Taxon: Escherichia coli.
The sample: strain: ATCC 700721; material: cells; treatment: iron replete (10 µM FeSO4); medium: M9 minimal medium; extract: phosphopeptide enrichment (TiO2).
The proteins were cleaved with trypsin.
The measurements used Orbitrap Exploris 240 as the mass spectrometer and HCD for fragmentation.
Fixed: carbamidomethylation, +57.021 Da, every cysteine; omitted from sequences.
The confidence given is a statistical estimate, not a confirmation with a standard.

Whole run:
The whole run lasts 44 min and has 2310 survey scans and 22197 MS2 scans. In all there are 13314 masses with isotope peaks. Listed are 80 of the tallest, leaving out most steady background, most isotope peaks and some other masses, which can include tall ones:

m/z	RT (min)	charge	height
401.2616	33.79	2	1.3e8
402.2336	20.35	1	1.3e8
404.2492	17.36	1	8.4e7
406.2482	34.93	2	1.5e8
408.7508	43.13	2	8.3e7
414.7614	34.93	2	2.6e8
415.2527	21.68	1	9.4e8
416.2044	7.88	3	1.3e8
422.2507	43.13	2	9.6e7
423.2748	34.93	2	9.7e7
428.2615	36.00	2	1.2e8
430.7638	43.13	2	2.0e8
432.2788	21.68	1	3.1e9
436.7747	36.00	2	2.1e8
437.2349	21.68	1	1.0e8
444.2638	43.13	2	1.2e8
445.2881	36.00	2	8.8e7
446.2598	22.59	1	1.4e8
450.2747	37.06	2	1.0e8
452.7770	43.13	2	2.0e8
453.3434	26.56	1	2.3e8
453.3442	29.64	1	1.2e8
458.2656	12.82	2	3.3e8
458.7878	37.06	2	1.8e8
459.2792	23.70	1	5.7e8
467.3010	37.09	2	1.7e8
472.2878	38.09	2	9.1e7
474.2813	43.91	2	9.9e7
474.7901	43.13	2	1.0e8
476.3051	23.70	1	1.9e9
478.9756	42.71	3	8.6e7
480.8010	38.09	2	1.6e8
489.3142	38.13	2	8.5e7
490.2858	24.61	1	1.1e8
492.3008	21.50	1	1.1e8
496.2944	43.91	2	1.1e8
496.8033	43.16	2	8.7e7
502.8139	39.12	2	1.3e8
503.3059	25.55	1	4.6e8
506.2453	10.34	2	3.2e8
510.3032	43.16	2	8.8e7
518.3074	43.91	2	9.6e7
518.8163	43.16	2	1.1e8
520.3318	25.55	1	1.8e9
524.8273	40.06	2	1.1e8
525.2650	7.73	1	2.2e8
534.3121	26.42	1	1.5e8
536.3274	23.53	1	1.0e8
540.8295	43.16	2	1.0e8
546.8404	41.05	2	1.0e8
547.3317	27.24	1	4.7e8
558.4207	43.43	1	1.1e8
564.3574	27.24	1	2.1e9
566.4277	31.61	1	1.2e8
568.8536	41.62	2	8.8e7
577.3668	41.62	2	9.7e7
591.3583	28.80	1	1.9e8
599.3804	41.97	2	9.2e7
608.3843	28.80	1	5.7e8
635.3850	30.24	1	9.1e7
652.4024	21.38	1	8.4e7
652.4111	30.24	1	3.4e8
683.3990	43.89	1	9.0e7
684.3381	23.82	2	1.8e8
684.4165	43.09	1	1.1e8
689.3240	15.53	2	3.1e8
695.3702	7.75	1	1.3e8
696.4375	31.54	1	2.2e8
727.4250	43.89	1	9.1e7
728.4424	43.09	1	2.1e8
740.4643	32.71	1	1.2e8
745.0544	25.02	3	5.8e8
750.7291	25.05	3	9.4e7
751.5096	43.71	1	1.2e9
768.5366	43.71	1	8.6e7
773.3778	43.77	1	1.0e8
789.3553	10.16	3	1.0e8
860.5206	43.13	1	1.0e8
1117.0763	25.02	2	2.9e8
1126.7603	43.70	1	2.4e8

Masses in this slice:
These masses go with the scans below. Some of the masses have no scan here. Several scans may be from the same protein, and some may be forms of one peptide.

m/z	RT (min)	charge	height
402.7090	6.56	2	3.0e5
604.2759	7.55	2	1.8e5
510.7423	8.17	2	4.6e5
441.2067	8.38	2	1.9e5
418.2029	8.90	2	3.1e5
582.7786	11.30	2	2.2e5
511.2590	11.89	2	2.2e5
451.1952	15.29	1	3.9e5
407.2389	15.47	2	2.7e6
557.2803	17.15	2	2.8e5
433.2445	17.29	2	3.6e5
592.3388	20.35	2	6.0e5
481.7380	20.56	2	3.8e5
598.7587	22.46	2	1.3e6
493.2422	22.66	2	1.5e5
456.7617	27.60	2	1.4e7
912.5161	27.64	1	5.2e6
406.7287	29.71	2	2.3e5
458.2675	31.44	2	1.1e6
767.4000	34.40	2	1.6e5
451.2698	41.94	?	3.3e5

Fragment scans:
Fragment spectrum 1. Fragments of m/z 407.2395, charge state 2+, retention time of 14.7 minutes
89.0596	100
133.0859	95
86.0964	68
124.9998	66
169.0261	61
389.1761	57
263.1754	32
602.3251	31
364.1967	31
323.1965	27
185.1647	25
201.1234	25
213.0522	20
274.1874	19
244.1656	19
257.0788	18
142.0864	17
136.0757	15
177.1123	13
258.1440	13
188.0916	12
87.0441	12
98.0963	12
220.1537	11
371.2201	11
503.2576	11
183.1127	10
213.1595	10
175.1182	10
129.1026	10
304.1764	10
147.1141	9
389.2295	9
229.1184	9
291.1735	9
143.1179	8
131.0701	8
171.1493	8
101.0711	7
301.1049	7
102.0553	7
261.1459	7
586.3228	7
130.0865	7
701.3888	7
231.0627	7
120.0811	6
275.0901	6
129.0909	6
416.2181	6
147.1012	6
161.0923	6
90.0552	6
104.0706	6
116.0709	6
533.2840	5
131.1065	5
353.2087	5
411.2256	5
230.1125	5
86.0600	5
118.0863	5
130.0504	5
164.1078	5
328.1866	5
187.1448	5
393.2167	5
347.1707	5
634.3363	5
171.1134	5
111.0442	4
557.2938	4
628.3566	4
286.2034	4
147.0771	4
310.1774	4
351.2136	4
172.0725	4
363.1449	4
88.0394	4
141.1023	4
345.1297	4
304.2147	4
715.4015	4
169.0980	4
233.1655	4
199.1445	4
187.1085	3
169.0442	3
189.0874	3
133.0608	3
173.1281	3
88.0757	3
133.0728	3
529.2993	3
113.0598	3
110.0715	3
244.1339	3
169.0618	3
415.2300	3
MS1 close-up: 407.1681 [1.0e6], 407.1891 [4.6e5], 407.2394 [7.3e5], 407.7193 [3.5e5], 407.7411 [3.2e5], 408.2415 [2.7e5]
Marked peaks: nothing assigned
Peptide call: no peptide assigned

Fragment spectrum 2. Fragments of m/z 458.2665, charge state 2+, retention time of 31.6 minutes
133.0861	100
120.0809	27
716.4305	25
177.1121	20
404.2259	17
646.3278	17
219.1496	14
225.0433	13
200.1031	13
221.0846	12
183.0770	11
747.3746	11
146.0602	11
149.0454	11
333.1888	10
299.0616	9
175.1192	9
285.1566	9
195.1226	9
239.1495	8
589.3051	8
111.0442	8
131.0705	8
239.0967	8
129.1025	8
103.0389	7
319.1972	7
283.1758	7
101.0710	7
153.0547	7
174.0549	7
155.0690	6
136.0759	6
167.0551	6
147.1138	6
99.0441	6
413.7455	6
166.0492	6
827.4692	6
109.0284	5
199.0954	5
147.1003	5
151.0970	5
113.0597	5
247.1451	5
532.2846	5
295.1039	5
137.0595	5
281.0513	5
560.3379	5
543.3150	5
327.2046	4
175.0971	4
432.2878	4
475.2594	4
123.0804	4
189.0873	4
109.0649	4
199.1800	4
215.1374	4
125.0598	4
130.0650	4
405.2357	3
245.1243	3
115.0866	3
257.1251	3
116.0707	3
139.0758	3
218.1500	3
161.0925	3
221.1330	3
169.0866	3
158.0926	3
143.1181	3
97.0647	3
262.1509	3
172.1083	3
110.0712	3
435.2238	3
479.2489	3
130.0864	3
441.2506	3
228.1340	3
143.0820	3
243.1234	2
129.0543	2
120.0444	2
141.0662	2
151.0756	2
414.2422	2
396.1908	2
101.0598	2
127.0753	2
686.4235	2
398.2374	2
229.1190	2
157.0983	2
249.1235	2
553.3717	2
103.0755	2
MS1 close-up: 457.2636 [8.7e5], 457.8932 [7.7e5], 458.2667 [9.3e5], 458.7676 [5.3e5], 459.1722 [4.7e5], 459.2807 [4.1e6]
Marked peaks: 101.0710 = imm. Q, 129.1025 = y(1)-H2O, 130.0864 = y(1)-NH3, 147.1138 = y(1), 172.1083 = a(2), 183.0770 = b(2)-NH3, 200.1031 = b(2), 218.1500 = y(2), 257.1251 = b(3), 319.1972 = y(3), 413.7455 = y(8)-H2O^2, 432.2878 = y(4), 543.3150 = y(5)-NH3, 560.3379 = y(5), 716.4305 = y(7), 827.4692 = y(8)-NH3
Peptide call: AQGVQLTAK (0.90)

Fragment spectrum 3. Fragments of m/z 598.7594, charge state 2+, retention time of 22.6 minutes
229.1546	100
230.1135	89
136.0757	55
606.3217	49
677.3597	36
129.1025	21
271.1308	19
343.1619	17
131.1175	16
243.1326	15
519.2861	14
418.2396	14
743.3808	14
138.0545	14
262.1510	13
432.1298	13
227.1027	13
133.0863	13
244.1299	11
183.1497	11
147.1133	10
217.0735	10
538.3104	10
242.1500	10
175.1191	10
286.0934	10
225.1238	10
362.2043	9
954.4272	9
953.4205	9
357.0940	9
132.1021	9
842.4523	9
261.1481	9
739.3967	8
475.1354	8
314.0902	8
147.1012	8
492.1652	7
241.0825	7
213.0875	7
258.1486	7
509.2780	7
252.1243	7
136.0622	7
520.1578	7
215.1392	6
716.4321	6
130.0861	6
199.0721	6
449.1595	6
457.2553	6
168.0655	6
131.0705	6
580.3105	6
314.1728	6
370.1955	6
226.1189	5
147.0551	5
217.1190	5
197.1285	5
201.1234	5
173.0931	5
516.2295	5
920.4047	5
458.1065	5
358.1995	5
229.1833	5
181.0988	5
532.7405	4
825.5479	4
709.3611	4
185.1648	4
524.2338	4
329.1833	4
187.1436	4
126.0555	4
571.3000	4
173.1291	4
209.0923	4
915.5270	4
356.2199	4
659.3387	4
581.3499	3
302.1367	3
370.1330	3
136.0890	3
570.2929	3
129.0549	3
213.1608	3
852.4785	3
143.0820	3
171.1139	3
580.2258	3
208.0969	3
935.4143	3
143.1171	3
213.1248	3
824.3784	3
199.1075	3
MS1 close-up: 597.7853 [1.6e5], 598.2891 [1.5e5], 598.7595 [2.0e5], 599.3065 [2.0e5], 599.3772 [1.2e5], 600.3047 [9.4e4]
Marked peaks: nothing assigned
Peptide call: none found

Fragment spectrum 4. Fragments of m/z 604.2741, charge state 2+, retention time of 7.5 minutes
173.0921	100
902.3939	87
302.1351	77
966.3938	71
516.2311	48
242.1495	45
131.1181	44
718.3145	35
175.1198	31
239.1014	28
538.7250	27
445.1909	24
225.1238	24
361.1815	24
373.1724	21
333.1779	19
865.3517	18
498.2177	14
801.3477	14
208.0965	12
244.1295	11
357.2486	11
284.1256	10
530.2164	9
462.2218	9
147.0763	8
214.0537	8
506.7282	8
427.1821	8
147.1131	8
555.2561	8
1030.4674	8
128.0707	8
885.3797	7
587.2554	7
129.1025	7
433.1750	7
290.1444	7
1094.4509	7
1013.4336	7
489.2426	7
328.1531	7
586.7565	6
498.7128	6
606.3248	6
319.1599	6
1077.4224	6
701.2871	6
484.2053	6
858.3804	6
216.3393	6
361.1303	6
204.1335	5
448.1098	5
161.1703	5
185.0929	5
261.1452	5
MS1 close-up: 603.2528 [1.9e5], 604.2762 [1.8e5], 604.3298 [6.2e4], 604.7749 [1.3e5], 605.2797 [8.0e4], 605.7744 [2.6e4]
Marked peaks: 175.1198 = y(1), 225.1238 = b(2)-NH3, 242.1495 = b(2), 290.1444 = y(2), 361.1815 = y(3), 433.1750 = y(7)^2, 489.2426 = y(4), 538.7250 = y(9)-H2O^2, 587.2554 = b(5)-H2O, 701.2871 = b(6)-H2O, 718.3145 = y(6), 801.3477 = y(7)-CH4SO, 865.3517 = y(7), 902.3939 = y(8)-CH4SO, 966.3938 = y(8), 1077.4224 = y(9)-NH3, 1094.4509 = y(9)
Peptide call: IQTM[+15.9949]DNQADR (0.99)

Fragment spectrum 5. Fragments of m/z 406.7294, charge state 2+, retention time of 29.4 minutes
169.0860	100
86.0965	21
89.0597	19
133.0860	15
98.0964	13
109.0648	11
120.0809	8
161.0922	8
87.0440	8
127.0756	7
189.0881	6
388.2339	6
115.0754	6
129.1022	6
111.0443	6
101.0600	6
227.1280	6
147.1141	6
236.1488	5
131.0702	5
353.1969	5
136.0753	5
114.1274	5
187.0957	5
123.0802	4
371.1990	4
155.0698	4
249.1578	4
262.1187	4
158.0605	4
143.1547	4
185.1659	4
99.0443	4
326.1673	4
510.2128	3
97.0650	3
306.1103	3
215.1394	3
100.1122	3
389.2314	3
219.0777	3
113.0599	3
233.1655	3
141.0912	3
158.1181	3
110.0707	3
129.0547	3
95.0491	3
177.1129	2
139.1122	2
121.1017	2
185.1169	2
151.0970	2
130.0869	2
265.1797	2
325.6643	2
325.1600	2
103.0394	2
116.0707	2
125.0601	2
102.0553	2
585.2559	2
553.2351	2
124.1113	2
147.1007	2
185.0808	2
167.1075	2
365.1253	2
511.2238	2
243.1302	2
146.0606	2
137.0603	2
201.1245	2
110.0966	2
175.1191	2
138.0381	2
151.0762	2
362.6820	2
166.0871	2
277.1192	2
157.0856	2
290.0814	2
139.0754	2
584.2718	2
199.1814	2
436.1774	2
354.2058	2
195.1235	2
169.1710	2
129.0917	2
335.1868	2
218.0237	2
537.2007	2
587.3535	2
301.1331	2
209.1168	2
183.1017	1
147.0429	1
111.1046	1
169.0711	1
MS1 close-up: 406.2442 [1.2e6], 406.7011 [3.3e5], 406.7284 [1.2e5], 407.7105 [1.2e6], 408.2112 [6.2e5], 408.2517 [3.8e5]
Marked peaks: 86.0965 = imm. L/I, 129.1022 = y(1)-H2O, 130.0869 = y(1)-NH3, 147.1141 = y(1), 215.1394 = b(2)
Peptide call: TLPADAPK (0.60); or something else (0.40)

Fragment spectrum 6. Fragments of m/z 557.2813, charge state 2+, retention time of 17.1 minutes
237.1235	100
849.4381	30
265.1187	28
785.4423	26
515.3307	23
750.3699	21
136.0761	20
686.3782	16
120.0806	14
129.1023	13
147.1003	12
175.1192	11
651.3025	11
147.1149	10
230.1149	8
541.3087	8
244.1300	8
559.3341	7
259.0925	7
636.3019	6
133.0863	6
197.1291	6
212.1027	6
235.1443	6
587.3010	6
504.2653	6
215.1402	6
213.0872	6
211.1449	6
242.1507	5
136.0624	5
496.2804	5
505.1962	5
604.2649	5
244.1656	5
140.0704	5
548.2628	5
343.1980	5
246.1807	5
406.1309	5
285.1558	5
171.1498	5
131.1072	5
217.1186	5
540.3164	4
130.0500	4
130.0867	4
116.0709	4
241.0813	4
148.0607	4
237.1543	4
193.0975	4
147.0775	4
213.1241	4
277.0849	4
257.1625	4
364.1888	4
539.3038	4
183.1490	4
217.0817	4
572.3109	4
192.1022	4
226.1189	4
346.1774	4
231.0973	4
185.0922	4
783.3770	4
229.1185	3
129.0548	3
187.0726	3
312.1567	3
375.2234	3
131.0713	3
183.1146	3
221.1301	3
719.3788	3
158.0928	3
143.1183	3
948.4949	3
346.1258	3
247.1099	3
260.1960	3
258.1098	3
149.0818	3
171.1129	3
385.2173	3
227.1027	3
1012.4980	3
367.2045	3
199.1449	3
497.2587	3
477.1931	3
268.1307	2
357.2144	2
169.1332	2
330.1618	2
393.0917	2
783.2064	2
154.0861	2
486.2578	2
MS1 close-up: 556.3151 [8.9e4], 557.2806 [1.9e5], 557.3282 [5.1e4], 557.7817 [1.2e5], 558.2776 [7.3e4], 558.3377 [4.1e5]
Marked peaks: 129.1023 = y(1)-H2O, 130.0867 = y(1)-NH3, 136.0761 = imm. Y, 147.1149 = y(1), 237.1235 = a(2), 246.1807 = y(2), 247.1099 = b(2)-H2O, 265.1187 = b(2), 346.1774 = b(3)-H2O, 357.2144 = y(3)-H2O, 364.1888 = b(3), 375.2234 = y(3), 406.1309 = internal-M[+15.9949]EE, 486.2578 = y(4)-H2O, 504.2653 = y(4), 505.1962 = internal-VM[+15.9949]EE, 587.3010 = y(5)-CH4SO, 651.3025 = y(5), 750.3699 = y(6), 785.4423 = y(7)-CH4SO, 849.4381 = y(7), 1012.4980 = y(8)
Peptide call: TYVVM[+15.9949]EEVK (0.99)

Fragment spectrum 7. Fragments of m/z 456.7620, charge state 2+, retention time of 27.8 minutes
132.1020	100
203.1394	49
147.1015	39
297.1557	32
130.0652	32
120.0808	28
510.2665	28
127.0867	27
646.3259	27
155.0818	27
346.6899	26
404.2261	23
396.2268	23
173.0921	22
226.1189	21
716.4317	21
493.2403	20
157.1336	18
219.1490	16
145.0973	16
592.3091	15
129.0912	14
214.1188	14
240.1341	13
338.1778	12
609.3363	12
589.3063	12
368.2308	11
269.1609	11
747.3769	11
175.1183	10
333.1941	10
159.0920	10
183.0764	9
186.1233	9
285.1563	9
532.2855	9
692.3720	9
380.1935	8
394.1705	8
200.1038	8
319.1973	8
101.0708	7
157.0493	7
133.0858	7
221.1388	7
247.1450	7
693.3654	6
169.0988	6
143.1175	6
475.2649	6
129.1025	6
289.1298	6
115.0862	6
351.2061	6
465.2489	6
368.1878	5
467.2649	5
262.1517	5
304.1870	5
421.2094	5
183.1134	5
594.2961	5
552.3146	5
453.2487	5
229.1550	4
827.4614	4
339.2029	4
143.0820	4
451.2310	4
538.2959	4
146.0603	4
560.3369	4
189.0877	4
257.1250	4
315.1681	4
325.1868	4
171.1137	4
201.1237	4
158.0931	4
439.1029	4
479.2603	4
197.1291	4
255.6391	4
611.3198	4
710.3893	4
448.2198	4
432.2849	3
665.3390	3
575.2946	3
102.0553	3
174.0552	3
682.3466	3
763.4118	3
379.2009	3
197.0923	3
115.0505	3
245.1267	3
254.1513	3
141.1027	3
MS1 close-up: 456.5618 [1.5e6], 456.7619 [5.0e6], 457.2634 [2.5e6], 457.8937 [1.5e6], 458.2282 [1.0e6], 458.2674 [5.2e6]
Marked peaks: 127.0867 = a(2), 132.1020 = y(1), 155.0818 = b(2), 203.1394 = y(2), 226.1189 = b(3), 240.1341 = internal-PAA, 269.1609 = a(4), 285.1563 = internal-AVN, 297.1557 = b(4), 304.1870 = y(3), 315.1681 = internal-NVT, 339.2029 = internal-PAAV, 368.2308 = a(5), 396.2268 = b(5), 453.2487 = internal-PAAVN, 493.2403 = b(6)-NH3, 510.2665 = b(6), 552.3146 = internal-PAAVNV, 592.3091 = b(7)-NH3, 609.3363 = b(7), 692.3720 = b(8)-H2O, 710.3893 = b(8), 763.4118 = b(9)-H2O
Peptide call: GPAAVNVTAI (0.99)
Probably mixed in: VFTSWTGGGAAASR (3+, m/z 456.56): 175.1183 = y(1), 247.1450 = b(2), 262.1517 = y(2), 404.2261 = y(4), 475.2649 = y(5), 532.2855 = y(6), 589.3063 = y(7), 646.3259 = y(8), 747.3769 = y(9)

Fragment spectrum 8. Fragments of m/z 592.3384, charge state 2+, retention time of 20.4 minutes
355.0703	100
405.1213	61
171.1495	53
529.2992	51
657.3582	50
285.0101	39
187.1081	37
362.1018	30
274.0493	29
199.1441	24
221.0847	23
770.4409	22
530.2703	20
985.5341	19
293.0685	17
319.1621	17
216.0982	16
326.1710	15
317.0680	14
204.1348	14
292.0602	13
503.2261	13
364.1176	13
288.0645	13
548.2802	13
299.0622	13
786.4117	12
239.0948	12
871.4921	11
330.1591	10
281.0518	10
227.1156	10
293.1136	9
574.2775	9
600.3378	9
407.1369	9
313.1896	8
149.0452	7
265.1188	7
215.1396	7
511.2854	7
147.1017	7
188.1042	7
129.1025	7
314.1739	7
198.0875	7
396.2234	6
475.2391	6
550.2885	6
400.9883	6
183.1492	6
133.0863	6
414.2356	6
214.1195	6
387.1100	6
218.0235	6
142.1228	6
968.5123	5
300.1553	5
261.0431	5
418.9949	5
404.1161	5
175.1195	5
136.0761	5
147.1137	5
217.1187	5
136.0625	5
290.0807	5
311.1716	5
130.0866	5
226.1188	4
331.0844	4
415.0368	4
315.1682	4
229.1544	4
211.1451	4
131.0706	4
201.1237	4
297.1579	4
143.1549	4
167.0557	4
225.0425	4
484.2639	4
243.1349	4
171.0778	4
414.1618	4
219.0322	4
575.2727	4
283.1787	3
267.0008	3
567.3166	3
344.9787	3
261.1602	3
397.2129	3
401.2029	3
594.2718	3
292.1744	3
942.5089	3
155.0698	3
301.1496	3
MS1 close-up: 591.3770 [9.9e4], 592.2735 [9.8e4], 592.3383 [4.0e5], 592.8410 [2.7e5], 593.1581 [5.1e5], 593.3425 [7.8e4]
Marked peaks: 129.1025 = y(1)-H2O, 130.0866 = y(1)-NH3, 147.1137 = y(1), 171.1495 = a(2), 187.1081 = y(2)-NH3, 199.1441 = b(2), 204.1348 = y(2), 226.1188 = internal-GAP, 297.1579 = internal-VNT-H2O, 301.1496 = y(3)-H2O, 313.1896 = b(3), 315.1682 = internal-VNT, 319.1621 = y(3), 326.1710 = internal-PID, 396.2234 = b(4)-H2O, 397.2129 = b(4)-NH3, 414.2356 = b(4), 484.2639 = y(10)-H2O^2, 511.2854 = y(5)-H2O, 529.2992 = y(5), 567.3166 = b(6)-NH3, 600.3378 = y(6), 657.3582 = y(7), 770.4409 = y(8), 871.4921 = y(9), 968.5123 = y(10)-NH3, 985.5341 = y(10)
Peptide call: VVNTLGAPIDGK (0.99)

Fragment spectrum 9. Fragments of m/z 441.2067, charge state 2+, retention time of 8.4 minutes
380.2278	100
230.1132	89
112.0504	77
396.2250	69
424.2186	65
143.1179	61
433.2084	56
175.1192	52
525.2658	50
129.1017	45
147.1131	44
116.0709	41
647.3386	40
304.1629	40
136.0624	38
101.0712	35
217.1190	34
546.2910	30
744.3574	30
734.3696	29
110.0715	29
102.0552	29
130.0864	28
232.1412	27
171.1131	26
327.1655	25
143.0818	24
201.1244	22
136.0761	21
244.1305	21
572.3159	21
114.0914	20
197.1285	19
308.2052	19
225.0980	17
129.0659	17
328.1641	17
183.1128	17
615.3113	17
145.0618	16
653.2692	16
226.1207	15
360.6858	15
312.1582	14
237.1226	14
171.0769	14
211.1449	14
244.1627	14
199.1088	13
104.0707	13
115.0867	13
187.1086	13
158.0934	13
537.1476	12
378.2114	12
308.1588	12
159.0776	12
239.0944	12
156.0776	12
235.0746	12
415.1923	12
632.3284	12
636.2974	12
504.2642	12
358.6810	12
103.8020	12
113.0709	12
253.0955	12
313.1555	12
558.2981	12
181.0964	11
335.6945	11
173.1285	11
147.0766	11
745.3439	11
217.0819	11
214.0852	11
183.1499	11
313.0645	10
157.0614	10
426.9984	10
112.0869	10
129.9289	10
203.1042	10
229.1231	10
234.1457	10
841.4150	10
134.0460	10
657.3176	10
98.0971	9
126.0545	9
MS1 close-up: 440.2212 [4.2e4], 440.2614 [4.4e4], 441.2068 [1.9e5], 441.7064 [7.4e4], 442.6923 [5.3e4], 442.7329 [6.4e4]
Marked peaks: 102.0552 = imm. E, 112.0869 = imm. R-NH3, 158.0934 = y(1)-NH3, 171.0769 = b(2)-CH4SO, 175.1192 = y(1), 235.0746 = b(2), 304.1629 = y(2), 358.6810 = y(6)-H2O^2, 415.1923 = y(3)-H2O, 433.2084 = y(3), 546.2910 = y(4), 647.3386 = y(5), 734.3696 = y(6)
Peptide call: M[+15.9949]STIEER (0.90)

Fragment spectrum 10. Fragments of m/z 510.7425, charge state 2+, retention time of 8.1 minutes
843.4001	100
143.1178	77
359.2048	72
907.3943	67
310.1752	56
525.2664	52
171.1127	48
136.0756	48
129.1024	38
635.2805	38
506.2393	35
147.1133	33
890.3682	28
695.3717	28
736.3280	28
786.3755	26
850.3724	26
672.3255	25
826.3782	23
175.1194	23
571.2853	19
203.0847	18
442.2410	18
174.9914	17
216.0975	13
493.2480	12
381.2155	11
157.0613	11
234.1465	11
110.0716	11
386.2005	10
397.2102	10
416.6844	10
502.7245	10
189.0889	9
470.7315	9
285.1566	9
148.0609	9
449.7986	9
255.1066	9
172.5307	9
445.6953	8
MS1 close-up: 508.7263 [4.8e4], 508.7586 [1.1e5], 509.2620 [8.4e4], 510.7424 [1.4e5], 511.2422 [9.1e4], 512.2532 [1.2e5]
Marked peaks: 143.1178 = a(2), 171.1127 = b(2), 175.1194 = y(1), 216.0975 = internal-NT, 285.1566 = b(3), 359.2048 = y(3), 386.2005 = b(4), 416.6844 = y(7)-H2O^2, 442.2410 = y(4)-CH4SO, 506.2393 = y(4), 571.2853 = y(5)-CH4SO, 635.2805 = y(5), 736.3280 = y(6), 786.3755 = y(7)-CH4SO, 843.4001 = y(8)-CH4SO, 850.3724 = y(7), 890.3682 = y(8)-NH3, 907.3943 = y(8)
Peptide call: IGNTEM[+15.9949]PSR (0.99)

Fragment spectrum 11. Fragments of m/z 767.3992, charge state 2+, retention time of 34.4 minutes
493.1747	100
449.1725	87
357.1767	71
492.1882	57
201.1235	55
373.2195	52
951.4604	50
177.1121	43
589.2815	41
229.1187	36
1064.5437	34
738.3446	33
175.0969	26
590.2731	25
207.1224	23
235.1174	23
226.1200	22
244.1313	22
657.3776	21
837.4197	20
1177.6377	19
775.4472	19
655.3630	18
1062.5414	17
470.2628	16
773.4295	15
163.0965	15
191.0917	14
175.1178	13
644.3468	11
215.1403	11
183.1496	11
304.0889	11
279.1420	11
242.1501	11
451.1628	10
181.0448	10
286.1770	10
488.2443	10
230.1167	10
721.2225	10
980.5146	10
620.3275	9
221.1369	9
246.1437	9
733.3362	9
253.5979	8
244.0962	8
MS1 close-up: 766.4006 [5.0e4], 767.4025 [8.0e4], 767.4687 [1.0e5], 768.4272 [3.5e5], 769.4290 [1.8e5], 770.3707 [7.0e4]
Marked peaks: 175.1178 = y(1), 201.1235 = a(2), 229.1187 = b(2), 357.1767 = b(3), 373.2195 = y(3), 470.2628 = b(4), 488.2443 = y(4), 644.3468 = y(11)-H2O^2, 738.3446 = y(6), 837.4197 = y(7), 951.4604 = y(8), 1064.5437 = y(9), 1177.6377 = y(10)
Peptide call: DIQLLNVSYDPTR (0.99)

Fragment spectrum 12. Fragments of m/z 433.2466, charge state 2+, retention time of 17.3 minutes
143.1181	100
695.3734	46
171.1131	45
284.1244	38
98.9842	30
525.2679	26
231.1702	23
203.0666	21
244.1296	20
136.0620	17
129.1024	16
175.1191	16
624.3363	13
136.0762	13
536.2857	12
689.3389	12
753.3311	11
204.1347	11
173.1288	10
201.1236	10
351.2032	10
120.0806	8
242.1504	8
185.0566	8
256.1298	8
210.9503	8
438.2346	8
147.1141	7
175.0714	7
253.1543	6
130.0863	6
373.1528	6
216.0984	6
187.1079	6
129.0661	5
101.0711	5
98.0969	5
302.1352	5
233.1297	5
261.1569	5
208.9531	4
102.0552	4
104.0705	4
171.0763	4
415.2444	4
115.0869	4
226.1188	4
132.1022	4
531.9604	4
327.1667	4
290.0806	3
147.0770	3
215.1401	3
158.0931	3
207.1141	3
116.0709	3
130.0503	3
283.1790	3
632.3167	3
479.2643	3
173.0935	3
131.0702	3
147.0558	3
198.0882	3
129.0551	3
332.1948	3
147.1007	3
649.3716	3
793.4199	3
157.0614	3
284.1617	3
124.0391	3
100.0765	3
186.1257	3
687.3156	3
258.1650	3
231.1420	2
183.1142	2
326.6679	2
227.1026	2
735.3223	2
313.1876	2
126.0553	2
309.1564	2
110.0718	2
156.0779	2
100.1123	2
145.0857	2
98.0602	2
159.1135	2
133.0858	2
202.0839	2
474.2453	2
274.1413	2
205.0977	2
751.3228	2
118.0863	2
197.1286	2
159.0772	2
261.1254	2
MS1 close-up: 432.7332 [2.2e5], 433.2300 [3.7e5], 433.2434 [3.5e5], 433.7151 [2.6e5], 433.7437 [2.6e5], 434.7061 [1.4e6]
Marked peaks: 120.0806 = imm. F, 129.1024 = y(1)-H2O, 130.0863 = y(1)-NH3, 143.1181 = a(2), 147.1141 = y(1), 171.1131 = b(2), 186.1257 = y(2)-H2O, 187.1079 = y(2)-NH3, 204.1347 = y(2), 242.1504 = b(3), 256.1298 = internal-VSS-H2O, 274.1413 = internal-VSS, 351.2032 = y(3), 438.2346 = y(4), 525.2679 = y(5), 624.3363 = y(6), 695.3734 = y(7)
Peptide call: AVAVSSFGK (0.90)
Probably mixed in: AGSLGFANK (2+, m/z 432.73): 129.0661 = b(2), 216.0984 = b(3), 261.1569 = y(2), 332.1948 = y(3), 479.2643 = y(4), 536.2857 = y(5), 649.3716 = y(6), 793.4199 = y(8)

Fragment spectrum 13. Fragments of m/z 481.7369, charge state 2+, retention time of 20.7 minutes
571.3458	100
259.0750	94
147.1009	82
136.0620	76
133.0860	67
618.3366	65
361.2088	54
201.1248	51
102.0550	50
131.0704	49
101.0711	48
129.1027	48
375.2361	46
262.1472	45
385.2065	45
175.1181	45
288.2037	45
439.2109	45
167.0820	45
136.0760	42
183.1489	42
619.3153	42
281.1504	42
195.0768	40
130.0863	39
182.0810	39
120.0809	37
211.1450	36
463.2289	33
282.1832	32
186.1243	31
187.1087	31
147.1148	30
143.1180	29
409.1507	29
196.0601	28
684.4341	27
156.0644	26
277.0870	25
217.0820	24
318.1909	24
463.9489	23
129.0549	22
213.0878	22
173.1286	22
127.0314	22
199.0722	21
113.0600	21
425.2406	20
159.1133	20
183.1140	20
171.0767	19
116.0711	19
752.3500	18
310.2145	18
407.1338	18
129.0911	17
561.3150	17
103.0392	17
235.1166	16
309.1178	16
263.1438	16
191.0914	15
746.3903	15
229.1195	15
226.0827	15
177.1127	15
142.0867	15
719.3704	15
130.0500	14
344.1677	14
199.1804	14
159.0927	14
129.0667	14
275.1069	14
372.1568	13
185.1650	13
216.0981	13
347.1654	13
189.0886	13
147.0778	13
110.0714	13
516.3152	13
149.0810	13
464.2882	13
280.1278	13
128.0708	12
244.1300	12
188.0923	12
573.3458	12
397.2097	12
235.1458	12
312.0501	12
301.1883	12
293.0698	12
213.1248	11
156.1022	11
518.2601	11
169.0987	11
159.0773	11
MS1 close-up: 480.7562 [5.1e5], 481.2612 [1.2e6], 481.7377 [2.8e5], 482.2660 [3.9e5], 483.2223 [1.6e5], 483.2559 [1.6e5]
Marked peaks: 101.0711 = imm. Q, 102.0550 = a(1), 159.0927 = imm. W, 175.1181 = y(1), 189.0886 = a(2), 199.0722 = b(2)-H2O, 217.0820 = b(2), 262.1472 = y(2), 375.2361 = y(3), 561.3150 = y(4), 618.3366 = y(5), 746.3903 = y(6)
Peptide call: ESQGWLSR (0.90)

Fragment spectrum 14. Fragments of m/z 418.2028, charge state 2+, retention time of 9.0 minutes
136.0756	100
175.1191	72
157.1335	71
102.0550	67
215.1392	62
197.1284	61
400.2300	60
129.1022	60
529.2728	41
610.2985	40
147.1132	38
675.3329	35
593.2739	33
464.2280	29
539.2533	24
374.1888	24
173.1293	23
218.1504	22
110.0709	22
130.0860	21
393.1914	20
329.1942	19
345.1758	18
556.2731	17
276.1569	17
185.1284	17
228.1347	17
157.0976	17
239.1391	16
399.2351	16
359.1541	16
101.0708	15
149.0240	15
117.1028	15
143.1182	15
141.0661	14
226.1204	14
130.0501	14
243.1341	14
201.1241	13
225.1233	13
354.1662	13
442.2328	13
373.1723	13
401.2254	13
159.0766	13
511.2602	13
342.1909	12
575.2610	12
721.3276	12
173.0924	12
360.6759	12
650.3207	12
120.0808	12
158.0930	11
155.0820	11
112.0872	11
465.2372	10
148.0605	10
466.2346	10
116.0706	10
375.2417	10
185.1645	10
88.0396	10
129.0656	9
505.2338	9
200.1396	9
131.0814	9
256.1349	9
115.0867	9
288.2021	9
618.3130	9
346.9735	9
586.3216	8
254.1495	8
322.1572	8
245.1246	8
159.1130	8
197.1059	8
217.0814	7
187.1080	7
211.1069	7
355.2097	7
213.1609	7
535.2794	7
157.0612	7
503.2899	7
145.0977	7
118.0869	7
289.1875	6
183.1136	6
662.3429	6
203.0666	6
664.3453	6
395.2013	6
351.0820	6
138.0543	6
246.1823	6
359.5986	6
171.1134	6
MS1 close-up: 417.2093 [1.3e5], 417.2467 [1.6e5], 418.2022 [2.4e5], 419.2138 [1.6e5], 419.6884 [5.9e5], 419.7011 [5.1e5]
Marked peaks: 102.0550 = a(1), 112.0872 = imm. R-NH3, 158.0930 = y(1)-NH3, 175.1191 = y(1), 215.1392 = a(2), 225.1233 = b(2)-H2O, 243.1341 = b(2), 322.1572 = y(2), 329.1942 = y(3)-CH4SO, 354.1662 = b(3)-H2O, 393.1914 = y(3), 400.2300 = y(4)-CH4SO, 464.2280 = y(4), 529.2728 = y(5)-CH4SO, 575.2610 = y(5)-H2O, 593.2739 = y(5)
Peptide call: ELEAAM[+15.9949]R (0.99)

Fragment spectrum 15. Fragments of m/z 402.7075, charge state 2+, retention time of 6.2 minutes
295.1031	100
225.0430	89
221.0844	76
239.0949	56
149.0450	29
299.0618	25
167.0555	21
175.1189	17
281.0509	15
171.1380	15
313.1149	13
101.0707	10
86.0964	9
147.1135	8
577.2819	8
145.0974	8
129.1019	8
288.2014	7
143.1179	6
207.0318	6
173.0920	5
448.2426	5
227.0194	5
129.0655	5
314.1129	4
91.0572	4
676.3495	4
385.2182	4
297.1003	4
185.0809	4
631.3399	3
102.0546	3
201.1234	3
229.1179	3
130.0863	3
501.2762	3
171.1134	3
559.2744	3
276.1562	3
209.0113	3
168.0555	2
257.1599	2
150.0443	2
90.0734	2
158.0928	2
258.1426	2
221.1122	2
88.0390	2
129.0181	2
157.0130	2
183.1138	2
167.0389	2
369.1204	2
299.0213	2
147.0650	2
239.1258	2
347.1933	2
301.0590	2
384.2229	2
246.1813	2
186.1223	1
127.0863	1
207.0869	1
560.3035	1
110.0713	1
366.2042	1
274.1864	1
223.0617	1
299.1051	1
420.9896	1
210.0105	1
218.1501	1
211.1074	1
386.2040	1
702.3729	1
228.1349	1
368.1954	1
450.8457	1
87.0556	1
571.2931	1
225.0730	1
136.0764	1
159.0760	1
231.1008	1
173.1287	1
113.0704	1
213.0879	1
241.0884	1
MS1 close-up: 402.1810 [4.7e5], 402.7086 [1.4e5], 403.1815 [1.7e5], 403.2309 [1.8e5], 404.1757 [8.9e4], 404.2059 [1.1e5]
Marked peaks: 101.0707 = a(2), 102.0546 = imm. E, 129.0655 = b(2), 129.1019 = y(1)-H2O, 130.0863 = y(1)-NH3, 147.1135 = y(1), 228.1349 = b(3), 258.1426 = y(2)-H2O, 276.1562 = y(2), 347.1933 = y(3), 448.2426 = y(4), 559.2744 = y(5)-H2O, 577.2819 = y(5), 676.3495 = y(6)
Peptide call: GAVETAEK (0.90)

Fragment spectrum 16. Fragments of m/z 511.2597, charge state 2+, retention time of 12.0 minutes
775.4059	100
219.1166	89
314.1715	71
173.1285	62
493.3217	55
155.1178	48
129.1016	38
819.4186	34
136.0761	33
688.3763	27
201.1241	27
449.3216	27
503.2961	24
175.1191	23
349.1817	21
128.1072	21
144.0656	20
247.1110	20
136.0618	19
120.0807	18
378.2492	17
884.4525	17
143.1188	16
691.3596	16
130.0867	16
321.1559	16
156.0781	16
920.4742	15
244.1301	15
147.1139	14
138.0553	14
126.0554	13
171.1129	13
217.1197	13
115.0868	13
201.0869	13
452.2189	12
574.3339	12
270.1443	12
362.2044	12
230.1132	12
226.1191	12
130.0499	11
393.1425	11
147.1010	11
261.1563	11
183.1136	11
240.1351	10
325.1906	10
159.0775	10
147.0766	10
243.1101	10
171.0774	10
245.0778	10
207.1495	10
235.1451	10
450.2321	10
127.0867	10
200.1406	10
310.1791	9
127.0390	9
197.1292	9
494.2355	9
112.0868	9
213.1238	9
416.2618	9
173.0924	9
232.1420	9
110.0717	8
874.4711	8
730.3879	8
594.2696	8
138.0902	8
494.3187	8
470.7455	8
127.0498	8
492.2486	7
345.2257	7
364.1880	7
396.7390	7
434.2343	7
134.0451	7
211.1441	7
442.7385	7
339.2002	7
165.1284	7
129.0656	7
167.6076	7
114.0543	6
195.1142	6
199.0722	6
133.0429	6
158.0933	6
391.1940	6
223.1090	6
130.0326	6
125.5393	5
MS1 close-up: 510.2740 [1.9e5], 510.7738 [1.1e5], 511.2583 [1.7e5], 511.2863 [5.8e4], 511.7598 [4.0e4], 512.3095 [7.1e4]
Marked peaks: 112.0868 = imm. R-NH3, 158.0933 = y(1)-NH3, 175.1191 = y(1), 183.1136 = b(2)-CH4SO, 219.1166 = a(2), 230.1132 = internal-ASA, 232.1420 = y(2), 247.1110 = b(2), 270.1443 = b(3)-CH4SO, 345.2257 = y(3), 416.2618 = y(4), 503.2961 = y(5), 574.3339 = y(6), 688.3763 = y(7), 775.4059 = y(8), 874.4711 = y(9)
Peptide call: M[+15.9949]VSNASALGR (0.99)
Probably mixed in: VTGATDLTNK (2+, m/z 510.27): 147.1139 = y(1), 201.1241 = b(2), 261.1563 = y(2), 362.2044 = y(3), 691.3596 = y(6), 819.4186 = y(8), 920.4742 = y(9)

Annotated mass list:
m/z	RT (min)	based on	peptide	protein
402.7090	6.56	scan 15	GAVETAEK	pykF
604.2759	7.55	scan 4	IQTM[+15.9949]DNQADR	-
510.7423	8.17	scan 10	IGNTEM[+15.9949]PSR	-
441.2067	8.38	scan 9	M[+15.9949]STIEER	acpP
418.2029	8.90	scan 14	ELEAAM[+15.9949]R	-
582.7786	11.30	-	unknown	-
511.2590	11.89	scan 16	M[+15.9949]VSNASALGR	sdhD
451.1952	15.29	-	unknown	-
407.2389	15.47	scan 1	unknown	-
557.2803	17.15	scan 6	TYVVM[+15.9949]EEVK	lrp
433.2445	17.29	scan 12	AVAVSSFGK	-
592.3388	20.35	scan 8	VVNTLGAPIDGK	-
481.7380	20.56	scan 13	ESQGWLSR	-
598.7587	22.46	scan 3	unknown	-
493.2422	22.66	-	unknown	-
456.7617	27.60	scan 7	GPAAVNVTAI	cspC
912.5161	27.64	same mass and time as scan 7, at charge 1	GPAAVNVTAI	cspC
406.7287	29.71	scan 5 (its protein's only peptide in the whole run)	TLPADAPK (uncertain)	ynfE, if the peptide is right (rests on one peptide)
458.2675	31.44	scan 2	AQGVQLTAK	-
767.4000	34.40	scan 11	DIQLLNVSYDPTR	-
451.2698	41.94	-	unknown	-